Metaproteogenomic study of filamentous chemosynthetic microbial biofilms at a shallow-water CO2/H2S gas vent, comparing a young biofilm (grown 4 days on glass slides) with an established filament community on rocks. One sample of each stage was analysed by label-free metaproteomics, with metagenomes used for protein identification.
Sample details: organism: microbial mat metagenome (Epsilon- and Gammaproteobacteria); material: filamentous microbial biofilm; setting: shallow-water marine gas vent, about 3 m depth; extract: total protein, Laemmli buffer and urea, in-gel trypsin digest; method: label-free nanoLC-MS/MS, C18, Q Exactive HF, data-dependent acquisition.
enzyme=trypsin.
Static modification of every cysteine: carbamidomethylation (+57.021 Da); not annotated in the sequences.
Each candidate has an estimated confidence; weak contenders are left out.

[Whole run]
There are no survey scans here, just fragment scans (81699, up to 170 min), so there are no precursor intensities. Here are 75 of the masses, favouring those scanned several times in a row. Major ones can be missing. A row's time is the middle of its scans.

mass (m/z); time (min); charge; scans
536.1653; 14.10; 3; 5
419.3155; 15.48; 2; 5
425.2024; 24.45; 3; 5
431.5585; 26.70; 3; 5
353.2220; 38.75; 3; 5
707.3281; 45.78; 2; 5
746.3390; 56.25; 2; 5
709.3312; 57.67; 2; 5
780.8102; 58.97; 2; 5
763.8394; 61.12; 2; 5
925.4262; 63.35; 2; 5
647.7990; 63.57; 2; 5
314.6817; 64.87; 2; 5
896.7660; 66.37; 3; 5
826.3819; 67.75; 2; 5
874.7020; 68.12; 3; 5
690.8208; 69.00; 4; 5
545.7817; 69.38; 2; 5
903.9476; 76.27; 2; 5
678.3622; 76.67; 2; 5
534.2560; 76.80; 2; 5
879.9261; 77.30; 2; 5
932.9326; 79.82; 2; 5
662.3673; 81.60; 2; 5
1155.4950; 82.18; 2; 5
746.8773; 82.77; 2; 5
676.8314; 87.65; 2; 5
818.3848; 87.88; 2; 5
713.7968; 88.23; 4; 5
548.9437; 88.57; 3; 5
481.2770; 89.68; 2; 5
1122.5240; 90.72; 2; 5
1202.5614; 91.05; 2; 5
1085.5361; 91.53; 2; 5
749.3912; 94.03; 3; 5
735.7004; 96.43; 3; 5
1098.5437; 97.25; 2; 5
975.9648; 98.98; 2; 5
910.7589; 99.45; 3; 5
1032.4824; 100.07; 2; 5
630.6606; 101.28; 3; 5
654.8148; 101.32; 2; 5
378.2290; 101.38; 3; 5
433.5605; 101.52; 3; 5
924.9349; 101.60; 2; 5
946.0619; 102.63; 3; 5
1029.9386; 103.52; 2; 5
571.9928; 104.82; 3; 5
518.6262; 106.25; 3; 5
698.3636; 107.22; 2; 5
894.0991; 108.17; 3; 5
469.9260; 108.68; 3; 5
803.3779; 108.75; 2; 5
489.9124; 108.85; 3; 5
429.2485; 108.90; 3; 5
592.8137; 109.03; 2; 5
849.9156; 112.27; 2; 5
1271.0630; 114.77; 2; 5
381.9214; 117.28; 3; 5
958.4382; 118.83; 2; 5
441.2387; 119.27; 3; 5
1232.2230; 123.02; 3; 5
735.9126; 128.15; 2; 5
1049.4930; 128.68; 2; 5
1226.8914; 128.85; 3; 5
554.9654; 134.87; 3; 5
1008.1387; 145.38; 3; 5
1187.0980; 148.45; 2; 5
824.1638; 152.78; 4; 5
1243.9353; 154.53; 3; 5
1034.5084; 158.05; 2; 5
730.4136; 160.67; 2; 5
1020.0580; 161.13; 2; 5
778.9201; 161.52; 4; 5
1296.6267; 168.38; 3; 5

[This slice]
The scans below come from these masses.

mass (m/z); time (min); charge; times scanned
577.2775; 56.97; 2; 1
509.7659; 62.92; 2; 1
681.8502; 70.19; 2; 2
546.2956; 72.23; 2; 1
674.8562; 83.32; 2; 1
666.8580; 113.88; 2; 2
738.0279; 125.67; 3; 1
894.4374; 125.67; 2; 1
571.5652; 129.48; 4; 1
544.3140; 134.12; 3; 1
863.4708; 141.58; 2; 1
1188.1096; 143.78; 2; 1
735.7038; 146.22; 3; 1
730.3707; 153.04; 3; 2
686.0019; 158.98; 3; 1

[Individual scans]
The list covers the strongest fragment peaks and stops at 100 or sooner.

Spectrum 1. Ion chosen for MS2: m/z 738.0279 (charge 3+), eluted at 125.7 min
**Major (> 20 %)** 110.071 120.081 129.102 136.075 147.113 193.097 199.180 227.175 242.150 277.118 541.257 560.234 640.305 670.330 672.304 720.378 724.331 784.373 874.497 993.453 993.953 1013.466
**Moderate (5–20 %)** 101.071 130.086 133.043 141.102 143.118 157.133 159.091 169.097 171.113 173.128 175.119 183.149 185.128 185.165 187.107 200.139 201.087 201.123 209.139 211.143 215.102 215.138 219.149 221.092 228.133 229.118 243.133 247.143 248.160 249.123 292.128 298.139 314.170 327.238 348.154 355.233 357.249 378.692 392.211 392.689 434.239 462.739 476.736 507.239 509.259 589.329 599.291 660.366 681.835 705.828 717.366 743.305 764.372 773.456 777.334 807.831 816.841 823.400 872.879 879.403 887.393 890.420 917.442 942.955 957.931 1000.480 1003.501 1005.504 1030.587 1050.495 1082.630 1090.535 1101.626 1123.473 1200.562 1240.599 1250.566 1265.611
Match: LVAAIIEQNHDES[Formyl]GCIWTK
Conf.: possible
Could also be: none in contention
Explained peaks:
  101.071 imm. Q
  110.071 imm. H
  129.102 y1-H2O
  130.086 y1-NH3
  133.043 imm. C(cam)
  147.113 y1
  159.091 imm. W
  185.165 a2
  248.160 y2
  327.238 a4
  355.233 b4
  434.239 y3
  743.305 y12-NH3++
  764.372 y6
  807.831 y13-NH3++
  872.879 y14++
  879.403 y7
  1123.473 y9

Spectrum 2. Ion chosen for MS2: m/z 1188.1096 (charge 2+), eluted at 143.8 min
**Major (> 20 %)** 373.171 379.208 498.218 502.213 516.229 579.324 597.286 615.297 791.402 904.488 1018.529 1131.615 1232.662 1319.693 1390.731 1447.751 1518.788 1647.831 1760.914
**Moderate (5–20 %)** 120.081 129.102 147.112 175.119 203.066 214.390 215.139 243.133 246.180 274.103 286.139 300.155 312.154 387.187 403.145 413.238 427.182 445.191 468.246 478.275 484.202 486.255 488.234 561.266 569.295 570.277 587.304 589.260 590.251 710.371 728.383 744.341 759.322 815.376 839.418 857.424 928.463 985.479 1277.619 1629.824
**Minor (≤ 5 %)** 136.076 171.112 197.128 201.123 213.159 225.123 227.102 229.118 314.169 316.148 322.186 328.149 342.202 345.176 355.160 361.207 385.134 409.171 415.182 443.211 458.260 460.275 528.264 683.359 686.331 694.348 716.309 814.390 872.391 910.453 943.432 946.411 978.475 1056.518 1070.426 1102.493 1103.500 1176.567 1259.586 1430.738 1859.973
Match: EISDAVIEAGASTINLPDTVGFR
Conf.: confident
Could also be: none in contention
Explained peaks:
  120.081 imm. F
  171.112 internal AV
  175.119 y1
  201.123 internal IS
  203.066 internal SD
  213.159 internal VI
  215.139 a2
  225.123 b2-H2O
  243.133 b2
  274.103 internal SDA
  286.139 internal DAV
  312.154 b3-H2O
  314.169 internal IEA
  316.148 internal ISD
  322.186 y2
  342.202 internal VIE
  373.171 internal SDAV
  379.208 y3
  387.187 internal ISDA
  413.238 internal AVIE
  427.182 b4-H2O
  445.191 b4
  478.275 y4
  488.234 a5
  498.218 b5-H2O
  516.229 b5
  579.324 y5
  587.304 a6
  597.286 b6-H2O
  615.297 b6
  694.348 y6
  710.371 b7-H2O
  728.383 b7
  791.402 y7
  839.418 b8-H2O
  857.424 b8
  904.488 y8
  910.453 b9-H2O
  928.463 b9
  985.479 b10
  1018.529 y9
  1056.518 b11
  1131.615 y10
  1232.662 y11
  1319.693 y12
  1390.731 y13
  1447.751 y14
  1518.788 y15
  1629.824 y16-H2O
  1647.831 y16
  1760.914 y17
  1859.973 y18

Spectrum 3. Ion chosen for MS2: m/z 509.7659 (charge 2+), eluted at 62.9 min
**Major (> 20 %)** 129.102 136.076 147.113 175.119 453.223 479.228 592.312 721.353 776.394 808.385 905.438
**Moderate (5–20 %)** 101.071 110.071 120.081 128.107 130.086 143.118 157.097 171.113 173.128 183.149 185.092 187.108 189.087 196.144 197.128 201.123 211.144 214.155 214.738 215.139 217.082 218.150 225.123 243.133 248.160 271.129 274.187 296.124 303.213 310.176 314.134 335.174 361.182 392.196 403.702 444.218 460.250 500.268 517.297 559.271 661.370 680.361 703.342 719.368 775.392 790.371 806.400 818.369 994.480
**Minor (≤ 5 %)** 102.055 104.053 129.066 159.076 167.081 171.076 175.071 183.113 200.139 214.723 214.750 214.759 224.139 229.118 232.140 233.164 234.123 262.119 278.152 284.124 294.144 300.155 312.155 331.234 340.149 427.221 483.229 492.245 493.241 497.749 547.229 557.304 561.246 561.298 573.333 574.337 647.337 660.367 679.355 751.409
Match: LPSELSGGMK
Conf.: confident
Could also be: none in contention
Explained peaks:
  102.055 imm. E
  104.053 imm. M
  129.102 y1-H2O
  130.086 y1-NH3
  147.113 y1
  183.149 a2
  211.144 b2
  278.152 y2
  296.124 internal PSE-H2O
  314.134 internal PSE
  335.174 y3
  361.182 y7++
  392.196 y4
  427.221 b4
  444.218 y9-H2O++
  453.223 y9++
  479.228 y5
  592.312 y6
  703.342 y7-H2O
  721.353 y7
  790.371 y8-H2O
  808.385 y8
  905.438 y9

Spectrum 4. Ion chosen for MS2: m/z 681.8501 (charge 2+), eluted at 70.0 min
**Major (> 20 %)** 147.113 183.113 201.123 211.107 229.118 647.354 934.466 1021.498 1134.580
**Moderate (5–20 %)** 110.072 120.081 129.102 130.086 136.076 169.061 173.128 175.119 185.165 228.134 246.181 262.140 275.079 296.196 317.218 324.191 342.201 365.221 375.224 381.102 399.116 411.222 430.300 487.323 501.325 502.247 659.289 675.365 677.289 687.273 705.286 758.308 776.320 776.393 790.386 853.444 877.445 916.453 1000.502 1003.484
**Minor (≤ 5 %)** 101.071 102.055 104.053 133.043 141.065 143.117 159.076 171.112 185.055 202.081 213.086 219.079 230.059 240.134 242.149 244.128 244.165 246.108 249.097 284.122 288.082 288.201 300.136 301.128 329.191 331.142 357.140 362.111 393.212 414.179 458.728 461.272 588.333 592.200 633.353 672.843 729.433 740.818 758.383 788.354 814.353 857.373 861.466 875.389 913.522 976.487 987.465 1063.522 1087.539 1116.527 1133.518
Match: EVLSGTECGIAVK
Conf.: likely
Could also be: none in contention
Explained peaks:
  102.055 a1
  129.102 y1-H2O
  130.086 y1-NH3
  133.043 imm. C(cam)
  141.065 internal GT-H2O
  143.117 internal GI-CO
  147.113 y1
  159.076 internal GT
  171.112 internal GI
  201.123 a2
  211.107 b2-H2O
  229.118 b2
  242.149 internal GIA
  246.108 internal SGT
  246.181 y2
  317.218 y3
  324.191 b3-H2O
  331.142 internal CGI
  342.201 b3
  411.222 b4-H2O
  430.300 y4
  458.728 y9-H2O++
  487.323 y5
  502.247 y10-H2O++
  647.354 y6
  672.843 parent-H2O++
  758.383 y7-H2O
  776.393 y7
  877.445 y8
  916.453 y9-H2O
  934.466 y9
  1003.484 y10-H2O
  1021.498 y10
  1134.580 y11

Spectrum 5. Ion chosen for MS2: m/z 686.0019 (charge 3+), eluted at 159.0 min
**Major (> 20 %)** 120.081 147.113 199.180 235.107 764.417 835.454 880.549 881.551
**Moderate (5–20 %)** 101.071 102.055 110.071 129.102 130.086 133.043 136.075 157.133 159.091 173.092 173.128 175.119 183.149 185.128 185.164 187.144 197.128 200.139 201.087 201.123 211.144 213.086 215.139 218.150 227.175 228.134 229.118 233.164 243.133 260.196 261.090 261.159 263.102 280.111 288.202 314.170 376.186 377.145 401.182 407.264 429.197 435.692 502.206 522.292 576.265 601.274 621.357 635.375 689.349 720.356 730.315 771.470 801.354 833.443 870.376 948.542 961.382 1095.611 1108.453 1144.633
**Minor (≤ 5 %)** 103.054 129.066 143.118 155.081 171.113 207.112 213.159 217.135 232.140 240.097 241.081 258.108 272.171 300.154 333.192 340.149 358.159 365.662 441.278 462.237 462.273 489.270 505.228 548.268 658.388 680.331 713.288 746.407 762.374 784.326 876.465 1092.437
Match: VGANCVEACFIAELDFLK
Conf.: confident
Could also be: none in contention
Explained peaks:
  101.071 internal GA-CO
  102.055 imm. E
  120.081 imm. F
  129.066 internal GA
  129.102 a2
  130.086 y1-NH3
  133.043 imm. C(cam)
  147.113 y1
  157.133 internal IA-CO
  173.092 internal EA-CO
  185.128 internal IA
  200.139 a3
  201.087 internal EA
  201.123 internal VE-CO
  215.139 internal EL-CO
  228.134 b3
  229.118 internal VE
  233.164 internal FI-CO
  235.107 internal DF-CO
  243.133 internal EL
  260.196 y2
  261.159 internal FI
  263.102 internal DF
  300.154 internal VEA
  314.170 internal IAE
  340.149 internal ELD-H2O
  358.159 internal ELD
  376.186 internal LDF
  407.264 y3
  429.197 internal AELD
  489.270 internal LDFL
  502.206 b5
  505.228 internal ELDF
  522.292 y4
  601.274 b6
  635.375 y5
  713.288 b7-NH3
  730.315 b7
  746.407 y6-H2O
  764.417 y6
  784.326 b8-NH3
  801.354 b8
  835.454 y7
  948.542 y8
  961.382 b9
  1095.611 y9
  1108.453 b10

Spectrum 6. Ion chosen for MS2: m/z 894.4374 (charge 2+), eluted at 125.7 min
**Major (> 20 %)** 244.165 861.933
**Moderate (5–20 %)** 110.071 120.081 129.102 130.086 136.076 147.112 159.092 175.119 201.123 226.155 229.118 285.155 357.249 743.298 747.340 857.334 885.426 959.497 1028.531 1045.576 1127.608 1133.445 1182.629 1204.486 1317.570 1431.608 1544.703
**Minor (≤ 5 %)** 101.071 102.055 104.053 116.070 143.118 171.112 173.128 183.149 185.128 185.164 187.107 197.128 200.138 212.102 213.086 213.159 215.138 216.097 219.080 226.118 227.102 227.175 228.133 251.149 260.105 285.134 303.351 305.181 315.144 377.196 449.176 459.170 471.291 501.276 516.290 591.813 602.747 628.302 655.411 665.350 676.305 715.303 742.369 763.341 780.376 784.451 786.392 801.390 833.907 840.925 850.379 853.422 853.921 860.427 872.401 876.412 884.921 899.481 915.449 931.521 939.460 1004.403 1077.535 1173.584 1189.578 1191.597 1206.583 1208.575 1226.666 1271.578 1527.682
Match: VEDDFHNFEALNLPK
Conf.: confident
Could also be: none in contention
Explained peaks:
  102.055 imm. E
  110.071 imm. H
  120.081 imm. F
  129.102 y1-H2O
  130.086 y1-NH3
  147.112 y1
  201.123 a2
  226.155 y2-H2O
  229.118 b2
  244.165 y2
  357.249 y3
  459.170 b4
  471.291 y4
  591.813 y10++
  602.747 b10++
  655.411 y6
  665.350 y11++
  715.303 a6
  743.298 b6
  780.376 y13++
  784.451 y7
  857.334 b7
  885.426 parent-H2O++
  931.521 y8
  1004.403 b8
  1028.531 y9-NH3
  1045.576 y9
  1133.445 b9
  1182.629 y10
  1204.486 b10
  1317.570 b11
  1431.608 b12
  1527.682 b13-NH3
  1544.703 b13

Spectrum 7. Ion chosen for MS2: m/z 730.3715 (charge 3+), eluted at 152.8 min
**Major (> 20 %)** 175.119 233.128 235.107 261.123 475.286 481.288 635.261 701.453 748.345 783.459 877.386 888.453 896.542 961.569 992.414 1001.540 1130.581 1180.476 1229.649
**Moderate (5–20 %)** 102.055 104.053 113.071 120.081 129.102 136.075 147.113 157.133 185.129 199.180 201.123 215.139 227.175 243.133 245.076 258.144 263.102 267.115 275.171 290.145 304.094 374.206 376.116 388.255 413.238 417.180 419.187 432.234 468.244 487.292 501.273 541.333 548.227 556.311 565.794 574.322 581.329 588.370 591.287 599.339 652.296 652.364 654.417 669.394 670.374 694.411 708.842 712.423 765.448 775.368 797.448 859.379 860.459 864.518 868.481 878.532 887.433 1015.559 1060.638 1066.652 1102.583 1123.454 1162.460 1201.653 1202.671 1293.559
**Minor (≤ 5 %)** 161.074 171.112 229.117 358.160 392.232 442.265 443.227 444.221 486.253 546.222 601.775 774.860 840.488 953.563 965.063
Match: ELKDIIAILGMDELSEEDR
Conf.: confident
Could also be: none in contention
Explained peaks:
  102.055 a1
  104.053 imm. M
  175.119 y1
  215.139 a2
  243.133 b2
  290.145 y2
  304.094 internal GMD
  358.160 internal DEL
  376.116 internal MDE
  392.232 b7++
  413.238 internal DIIA
  417.180 internal LGMD
  419.187 y3
  468.244 b4-H2O
  486.253 b4
  548.227 y4
  581.329 b5-H2O
  599.339 b5
  635.261 y5
  694.411 b6-H2O
  712.423 b6
  748.345 y6
  765.448 b7-H2O
  783.459 b7
  859.379 y7-H2O
  877.386 y7
  878.532 b8-H2O
  896.542 b8
  992.414 y8
  1066.652 b10
  1123.454 y9
  1162.460 y10-H2O
  1180.476 y10
  1293.559 y11

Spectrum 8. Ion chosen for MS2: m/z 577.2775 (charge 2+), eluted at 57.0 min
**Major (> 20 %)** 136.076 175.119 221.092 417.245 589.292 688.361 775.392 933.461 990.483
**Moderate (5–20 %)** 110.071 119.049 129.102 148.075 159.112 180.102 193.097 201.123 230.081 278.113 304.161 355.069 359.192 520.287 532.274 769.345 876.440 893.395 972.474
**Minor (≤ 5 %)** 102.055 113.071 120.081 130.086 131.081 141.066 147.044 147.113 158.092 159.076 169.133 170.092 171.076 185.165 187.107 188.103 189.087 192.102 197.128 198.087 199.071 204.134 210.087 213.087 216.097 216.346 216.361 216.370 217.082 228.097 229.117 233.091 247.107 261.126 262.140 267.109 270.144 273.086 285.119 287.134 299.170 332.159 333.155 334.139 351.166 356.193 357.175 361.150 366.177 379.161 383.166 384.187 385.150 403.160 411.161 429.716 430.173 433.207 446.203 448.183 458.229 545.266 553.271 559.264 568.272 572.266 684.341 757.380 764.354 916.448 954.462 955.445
Match: YGGTSVGDLER
Conf.: confident
Could also be: none in contention
Explained peaks:
  102.055 imm. E
  131.081 internal GT-CO
  136.076 imm. Y
  141.066 internal GT-H2O
  158.092 y1-NH3
  159.076 internal GT
  159.112 internal SV-CO
  171.076 internal TS-H2O
  175.119 y1
  187.107 internal SV
  189.087 internal TS
  193.097 a2
  198.087 internal GGT-H2O
  201.123 internal DL-CO
  216.097 internal GGT
  221.092 b2
  229.117 internal DL
  278.113 b3
  287.134 y2-NH3
  304.161 y2
  351.166 a4
  361.150 b4-H2O
  379.161 b4
  417.245 y3
  429.716 y8-H2O++
  448.183 b5-H2O
  458.229 y9-H2O++
  532.274 y4
  568.272 parent-H2O++
  572.266 y5-NH3
  589.292 y5
  688.361 y6
  757.380 y7-H2O
  775.392 y7
  876.440 y8
  933.461 y9
  972.474 y10-H2O
  990.483 y10

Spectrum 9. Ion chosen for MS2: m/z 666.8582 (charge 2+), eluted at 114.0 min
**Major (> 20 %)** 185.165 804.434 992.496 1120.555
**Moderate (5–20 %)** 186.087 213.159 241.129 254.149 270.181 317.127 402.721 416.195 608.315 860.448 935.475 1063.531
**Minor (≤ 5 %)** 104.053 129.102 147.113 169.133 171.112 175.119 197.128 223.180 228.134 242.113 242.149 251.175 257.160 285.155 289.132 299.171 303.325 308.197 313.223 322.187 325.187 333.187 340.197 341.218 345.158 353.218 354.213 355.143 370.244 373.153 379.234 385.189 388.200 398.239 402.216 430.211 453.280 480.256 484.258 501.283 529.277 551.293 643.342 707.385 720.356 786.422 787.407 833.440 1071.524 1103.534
Match: VIGAGMPVGAFGTR
Conf.: confident
Could also be: none in contention
Explained peaks:
  104.053 imm. M
  169.133 internal PV-CO
  171.112 internal IG
  175.119 y1
  185.165 a2
  186.087 internal GAG
  197.128 internal PV
  213.159 b2
  228.134 internal VGA
  242.149 internal IGA
  254.149 internal PVG
  270.181 b3
  299.171 internal IGAG
  313.223 a4
  317.127 internal GAGM
  325.187 internal PVGA
  333.187 y3
  341.218 b4
  370.244 a5
  385.189 internal GMPV
  398.239 b5
  402.721 y8++
  480.256 y4
  501.283 a6
  529.277 b6
  551.293 y5
  608.315 y6
  707.385 y7
  786.422 y8-H2O
  787.407 y8-NH3
  804.434 y8
  935.475 y9
  992.496 y10
  1063.531 y11
  1103.534 y12-NH3
  1120.555 y12

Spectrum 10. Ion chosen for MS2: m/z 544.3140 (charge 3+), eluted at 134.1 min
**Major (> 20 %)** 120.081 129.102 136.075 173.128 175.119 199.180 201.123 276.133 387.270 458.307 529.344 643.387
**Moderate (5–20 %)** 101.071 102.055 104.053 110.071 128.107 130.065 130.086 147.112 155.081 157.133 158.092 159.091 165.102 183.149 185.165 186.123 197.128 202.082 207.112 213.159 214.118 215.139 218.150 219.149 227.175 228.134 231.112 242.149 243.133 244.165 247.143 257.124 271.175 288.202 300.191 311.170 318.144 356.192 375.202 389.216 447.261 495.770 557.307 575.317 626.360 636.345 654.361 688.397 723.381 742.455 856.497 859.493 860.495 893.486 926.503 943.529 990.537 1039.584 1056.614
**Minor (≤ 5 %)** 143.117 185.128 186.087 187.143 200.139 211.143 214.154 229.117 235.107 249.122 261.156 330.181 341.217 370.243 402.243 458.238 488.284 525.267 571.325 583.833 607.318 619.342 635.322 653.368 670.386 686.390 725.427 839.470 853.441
Match: TVVFQLSNVNAAVIR
Conf.: confident
Could also be: none in contention
Explained peaks:
  101.071 imm. Q
  120.081 imm. F
  158.092 y1-NH3
  173.128 a2
  175.119 y1
  185.165 internal VI-CO
  186.087 internal NA
  186.123 internal NV-CO
  201.123 b2
  202.082 internal SN
  213.159 internal VI
  214.118 internal NV
  214.154 internal QL-CO
  219.149 internal VF-CO
  242.149 internal QL
  247.143 internal VF
  257.124 internal NAA
  271.175 y2-NH3
  276.133 internal FQ
  288.202 y2
  300.191 b3
  356.192 internal VNAA
  370.243 y3-NH3
  375.202 internal VFQ
  387.270 y3
  389.216 internal FQL
  447.261 b4
  458.307 y4
  488.284 internal VFQL
  529.344 y5
  557.307 b5-H2O
  575.317 b5
  583.833 y11-H2O++
  626.360 y6-NH3
  643.387 y6
  670.386 b6-H2O
  688.397 b6
  725.427 y7-NH3
  742.455 y7
  839.470 y8-NH3
  856.497 y8
  926.503 y9-NH3
  943.529 y9
  1039.584 y10-NH3
  1056.614 y10

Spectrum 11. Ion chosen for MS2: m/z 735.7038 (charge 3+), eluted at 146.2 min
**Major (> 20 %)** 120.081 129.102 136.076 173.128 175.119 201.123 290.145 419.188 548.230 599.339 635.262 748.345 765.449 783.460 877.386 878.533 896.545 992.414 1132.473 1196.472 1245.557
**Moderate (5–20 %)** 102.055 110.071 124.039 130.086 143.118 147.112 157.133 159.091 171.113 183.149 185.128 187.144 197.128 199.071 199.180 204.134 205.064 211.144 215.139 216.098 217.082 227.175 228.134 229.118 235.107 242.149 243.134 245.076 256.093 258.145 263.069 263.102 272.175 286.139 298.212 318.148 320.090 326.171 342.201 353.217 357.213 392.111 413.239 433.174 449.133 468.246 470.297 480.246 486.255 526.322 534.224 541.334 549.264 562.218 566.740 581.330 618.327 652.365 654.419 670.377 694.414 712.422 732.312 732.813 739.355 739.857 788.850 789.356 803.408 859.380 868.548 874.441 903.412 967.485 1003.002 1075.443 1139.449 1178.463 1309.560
Relative to scan 7, the neutral mass is about 16.00 Da heavier. Shared peaks include that scan's y1, y2, y3, y4, y5, y6, y7 and y8. Shifted by that mass: that scan's y9 to 1139.449, y10 to 1196.472, y11 to 1309.560.
Match: ELKDIIAILGM[Oxidation]DELSEEDR
Conf.: confident
Could also be: none in contention
Explained peaks:
  102.055 a1
  143.118 internal LG-CO
  157.133 internal IA-CO
  171.113 internal LG
  173.128 internal LS-CO
  175.119 y1
  185.128 internal IA
  199.071 internal SE-H2O
  199.180 internal II-CO
  201.123 internal LS
  205.064 internal GM[Oxidation]
  215.139 a2
  217.082 internal SE
  227.175 internal II
  229.118 internal DI
  243.134 b2
  245.076 internal DE
  263.069 internal M[Oxidation]D
  290.145 y2
  298.212 internal IIA
  318.148 internal LGM[Oxidation]
  320.090 internal GM[Oxidation]D
  342.201 internal DII
  353.217 b3-H2O
  357.213 internal LKD
  392.111 internal M[Oxidation]DE
  413.239 internal DIIA
  419.188 y3
  433.174 internal LGM[Oxidation]D
  449.133 internal GM[Oxidation]DE
  468.246 b4-H2O
  470.297 internal LKDI
  486.255 b4
  548.230 y4
  581.330 b5-H2O
  599.339 b5
  635.262 y5
  694.414 b6-H2O
  712.422 b6
  748.345 y6
  765.449 b7-H2O
  783.460 b7
  859.380 y7-H2O
  868.548 a8
  877.386 y7
  878.533 b8-H2O
  896.545 b8
  992.414 y8
  1132.473 y10-CH4SO
  1139.449 y9
  1178.463 y10-H2O
  1196.472 y10
  1245.557 y11-CH4SO
  1309.560 y11

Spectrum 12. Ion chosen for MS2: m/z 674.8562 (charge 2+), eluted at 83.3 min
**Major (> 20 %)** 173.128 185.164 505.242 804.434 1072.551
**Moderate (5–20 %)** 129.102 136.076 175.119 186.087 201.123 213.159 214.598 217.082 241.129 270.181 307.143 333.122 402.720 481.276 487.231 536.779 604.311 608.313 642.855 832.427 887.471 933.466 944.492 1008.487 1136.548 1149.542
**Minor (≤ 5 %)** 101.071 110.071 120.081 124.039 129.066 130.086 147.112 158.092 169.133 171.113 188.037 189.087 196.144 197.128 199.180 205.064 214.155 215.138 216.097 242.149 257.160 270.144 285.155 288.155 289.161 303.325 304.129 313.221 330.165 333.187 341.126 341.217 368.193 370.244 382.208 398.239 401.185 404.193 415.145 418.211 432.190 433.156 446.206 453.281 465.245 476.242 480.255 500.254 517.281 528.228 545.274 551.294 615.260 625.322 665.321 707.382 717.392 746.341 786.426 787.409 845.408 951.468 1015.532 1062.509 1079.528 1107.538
Relative to scan 9, this peptide measures about 16.00 Da heavier. Recurring here: that scan's y1, y3, y4, y5, y6, y7, y8 and y8++. Moved by the same mass: that scan's b6 to 545.274, y9 to 951.468, y10 to 1008.487, y11 to 1079.528, y12 to 1136.548.
Match: VIGAGM[Oxidation]PVGAFGTR
Conf.: confident
Could also be: none in contention
Explained peaks:
  101.071 internal GA-CO
  120.081 imm. F
  129.066 internal GA
  158.092 y1-NH3
  169.133 internal PV-CO
  171.113 internal IG
  175.119 y1
  185.164 a2
  186.087 internal GAG
  197.128 internal PV
  205.064 internal GM[Oxidation]
  213.159 b2
  242.149 internal IGA
  270.181 b3
  313.221 a4
  333.122 internal GAGM[Oxidation]
  333.187 y3
  341.217 b4
  370.244 a5
  398.239 b5
  401.185 internal GM[Oxidation]PV
  402.720 y8++
  476.242 y9++
  480.255 y4
  481.276 b6-CH4SO
  517.281 a6
  545.274 b6
  551.294 y5
  608.313 y6
  625.322 y13++
  642.855 parent-CH4SO++
  707.382 y7
  786.426 y8-H2O
  787.409 y8-NH3
  804.434 y8
  887.471 y9-CH4SO
  933.466 y9-H2O
  944.492 y10-CH4SO
  951.468 y9
  1008.487 y10
  1015.532 y11-CH4SO
  1062.509 y11-NH3
  1072.551 y12-CH4SO
  1079.528 y11
  1136.548 y12

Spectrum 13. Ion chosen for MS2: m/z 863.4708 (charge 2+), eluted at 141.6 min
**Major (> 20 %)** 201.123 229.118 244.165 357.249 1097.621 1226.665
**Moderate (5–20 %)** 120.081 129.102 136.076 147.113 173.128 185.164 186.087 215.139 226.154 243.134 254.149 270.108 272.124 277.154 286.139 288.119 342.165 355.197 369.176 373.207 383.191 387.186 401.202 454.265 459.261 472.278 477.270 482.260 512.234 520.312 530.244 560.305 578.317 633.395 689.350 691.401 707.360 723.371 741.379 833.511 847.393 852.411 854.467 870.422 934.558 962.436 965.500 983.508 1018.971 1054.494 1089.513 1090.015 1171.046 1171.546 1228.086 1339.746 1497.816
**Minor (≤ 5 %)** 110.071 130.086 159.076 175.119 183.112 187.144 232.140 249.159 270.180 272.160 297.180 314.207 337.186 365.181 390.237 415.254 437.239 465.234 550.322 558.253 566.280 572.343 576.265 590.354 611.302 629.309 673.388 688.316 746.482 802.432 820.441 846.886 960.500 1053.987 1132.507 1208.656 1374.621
Match: VEGTLEYTSLLYLPK
Conf.: confident
Could also be: none in contention
Explained peaks:
  129.102 y1-H2O
  130.086 y1-NH3
  136.076 imm. Y
  147.113 y1
  159.076 internal GT
  187.144 internal TL-CO
  201.123 a2
  215.139 internal TL
  226.154 y2-H2O
  229.118 b2
  243.134 internal LE
  244.165 y2
  249.159 internal LY-CO
  254.149 internal GTL-H2O
  270.108 internal EGT-H2O
  272.160 internal GTL
  277.154 internal LY
  286.139 b3
  288.119 internal EGT
  314.207 internal SLL
  357.249 y3
  369.176 b4-H2O
  387.186 b4
  390.237 internal LLY
  401.202 internal EGTL
  415.254 internal TSLL
  465.234 internal YTSL
  477.270 internal SLLY
  482.260 b5-H2O
  520.312 y4
  611.302 b6-H2O
  629.309 b6
  633.395 y5
  746.482 y6
  833.511 y7
  854.467 parent-H2O++
  934.558 y8
  962.436 b9-H2O
  1097.621 y9
  1208.656 y10-H2O
  1226.665 y10
  1339.746 y11
  1497.816 y13

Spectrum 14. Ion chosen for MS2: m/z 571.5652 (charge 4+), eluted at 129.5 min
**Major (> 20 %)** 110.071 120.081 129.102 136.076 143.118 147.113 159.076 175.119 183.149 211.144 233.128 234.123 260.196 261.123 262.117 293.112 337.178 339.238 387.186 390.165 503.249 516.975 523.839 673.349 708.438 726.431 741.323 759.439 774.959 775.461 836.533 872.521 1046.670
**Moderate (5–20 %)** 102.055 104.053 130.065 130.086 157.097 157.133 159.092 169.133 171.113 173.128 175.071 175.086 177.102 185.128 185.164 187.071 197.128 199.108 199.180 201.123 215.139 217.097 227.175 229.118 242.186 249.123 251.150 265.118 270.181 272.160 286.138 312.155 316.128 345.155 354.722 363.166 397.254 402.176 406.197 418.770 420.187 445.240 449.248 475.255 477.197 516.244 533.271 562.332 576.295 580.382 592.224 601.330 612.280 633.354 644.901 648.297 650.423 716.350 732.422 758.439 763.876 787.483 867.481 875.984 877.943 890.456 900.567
Match: NFTGIDSPYEIPIKPTLHIK
Conf.: confident
Could also be: none in contention
Explained peaks:
  102.055 imm. E
  110.071 imm. H
  120.081 imm. F
  129.102 y1-H2O
  130.086 y1-NH3
  136.076 imm. Y
  147.113 y1
  234.123 a2
  242.186 y2-H2O
  260.196 y2
  262.117 b2
  272.160 internal TGI
  286.138 internal GID
  339.238 internal PIK
  345.155 b3-H2O
  354.722 y6++
  363.166 b3
  387.186 internal TGID
  390.165 internal PYE
  397.254 y3
  402.176 b4-H2O
  406.197 internal YEI
  418.770 y7++
  420.187 b4
  449.248 internal PTLH
  477.197 internal SPYE
  503.249 internal PYEI
  516.244 b5-NH3
  516.975 y13+++
  523.839 y9++
  533.271 b5
  562.332 internal PTLHI
  580.382 y10++
  644.901 y11++
  648.297 b6
  650.423 internal PIKPTL
  708.438 y6
  726.431 y12++
  774.959 y13++
  775.461 y13++ M+1
  836.533 y7
  867.481 y15-NH3++
  875.984 y15++
  1046.670 y9

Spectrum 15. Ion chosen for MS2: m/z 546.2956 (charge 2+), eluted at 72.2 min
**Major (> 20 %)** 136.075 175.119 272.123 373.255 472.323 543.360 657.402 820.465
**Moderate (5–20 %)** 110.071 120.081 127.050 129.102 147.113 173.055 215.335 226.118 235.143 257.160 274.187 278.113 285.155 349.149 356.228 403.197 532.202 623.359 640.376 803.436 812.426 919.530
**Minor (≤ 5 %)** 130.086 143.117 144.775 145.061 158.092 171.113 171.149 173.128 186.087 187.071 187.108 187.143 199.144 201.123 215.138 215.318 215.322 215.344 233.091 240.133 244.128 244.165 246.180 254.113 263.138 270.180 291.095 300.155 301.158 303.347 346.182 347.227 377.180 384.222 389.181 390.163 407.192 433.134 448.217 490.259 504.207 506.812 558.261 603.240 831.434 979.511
Match: GDVYNAVVVR
Conf.: confident
Could also be: none in contention
Explained peaks:
  136.075 imm. Y
  143.117 internal AV-CO
  145.061 a2
  158.092 y1-NH3
  171.113 internal AV
  171.149 internal VV-CO
  173.055 b2
  175.119 y1
  186.087 internal NA
  199.144 internal VV
  235.143 internal VY-CO
  244.128 a3
  254.113 b3-H2O
  257.160 y2-NH3
  263.138 internal VY
  270.180 internal AVV
  272.123 b3
  274.187 y2
  278.113 internal YN
  285.155 internal NAV
  349.149 internal YNA
  356.228 y3-NH3
  373.255 y3
  377.180 internal VYN
  384.222 internal NAVV
  448.217 internal VYNA
  472.323 y4
  532.202 b5-NH3
  543.360 y5
  603.240 b6-NH3
  640.376 y6-NH3
  657.402 y6
  803.436 y7-NH3
  820.465 y7
  919.530 y8

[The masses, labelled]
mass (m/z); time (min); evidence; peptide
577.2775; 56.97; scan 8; YGGTSVGDLER
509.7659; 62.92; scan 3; LPSELSGGMK
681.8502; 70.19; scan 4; EVLSGTECGIAVK (uncertain)
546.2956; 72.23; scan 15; GDVYNAVVVR
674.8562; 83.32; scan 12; VIGAGM[Oxidation]PVGAFGTR
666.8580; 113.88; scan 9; VIGAGMPVGAFGTR
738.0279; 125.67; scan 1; LVAAIIEQNHDES[Formyl]GCIWTK (only a guess)
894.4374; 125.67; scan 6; VEDDFHNFEALNLPK
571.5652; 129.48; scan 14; NFTGIDSPYEIPIKPTLHIK
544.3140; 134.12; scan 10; TVVFQLSNVNAAVIR
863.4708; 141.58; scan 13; VEGTLEYTSLLYLPK
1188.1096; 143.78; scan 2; EISDAVIEAGASTINLPDTVGFR
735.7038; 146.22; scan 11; ELKDIIAILGM[Oxidation]DELSEEDR
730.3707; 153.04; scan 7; ELKDIIAILGMDELSEEDR
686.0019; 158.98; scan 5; VGANCVEACFIAELDFLK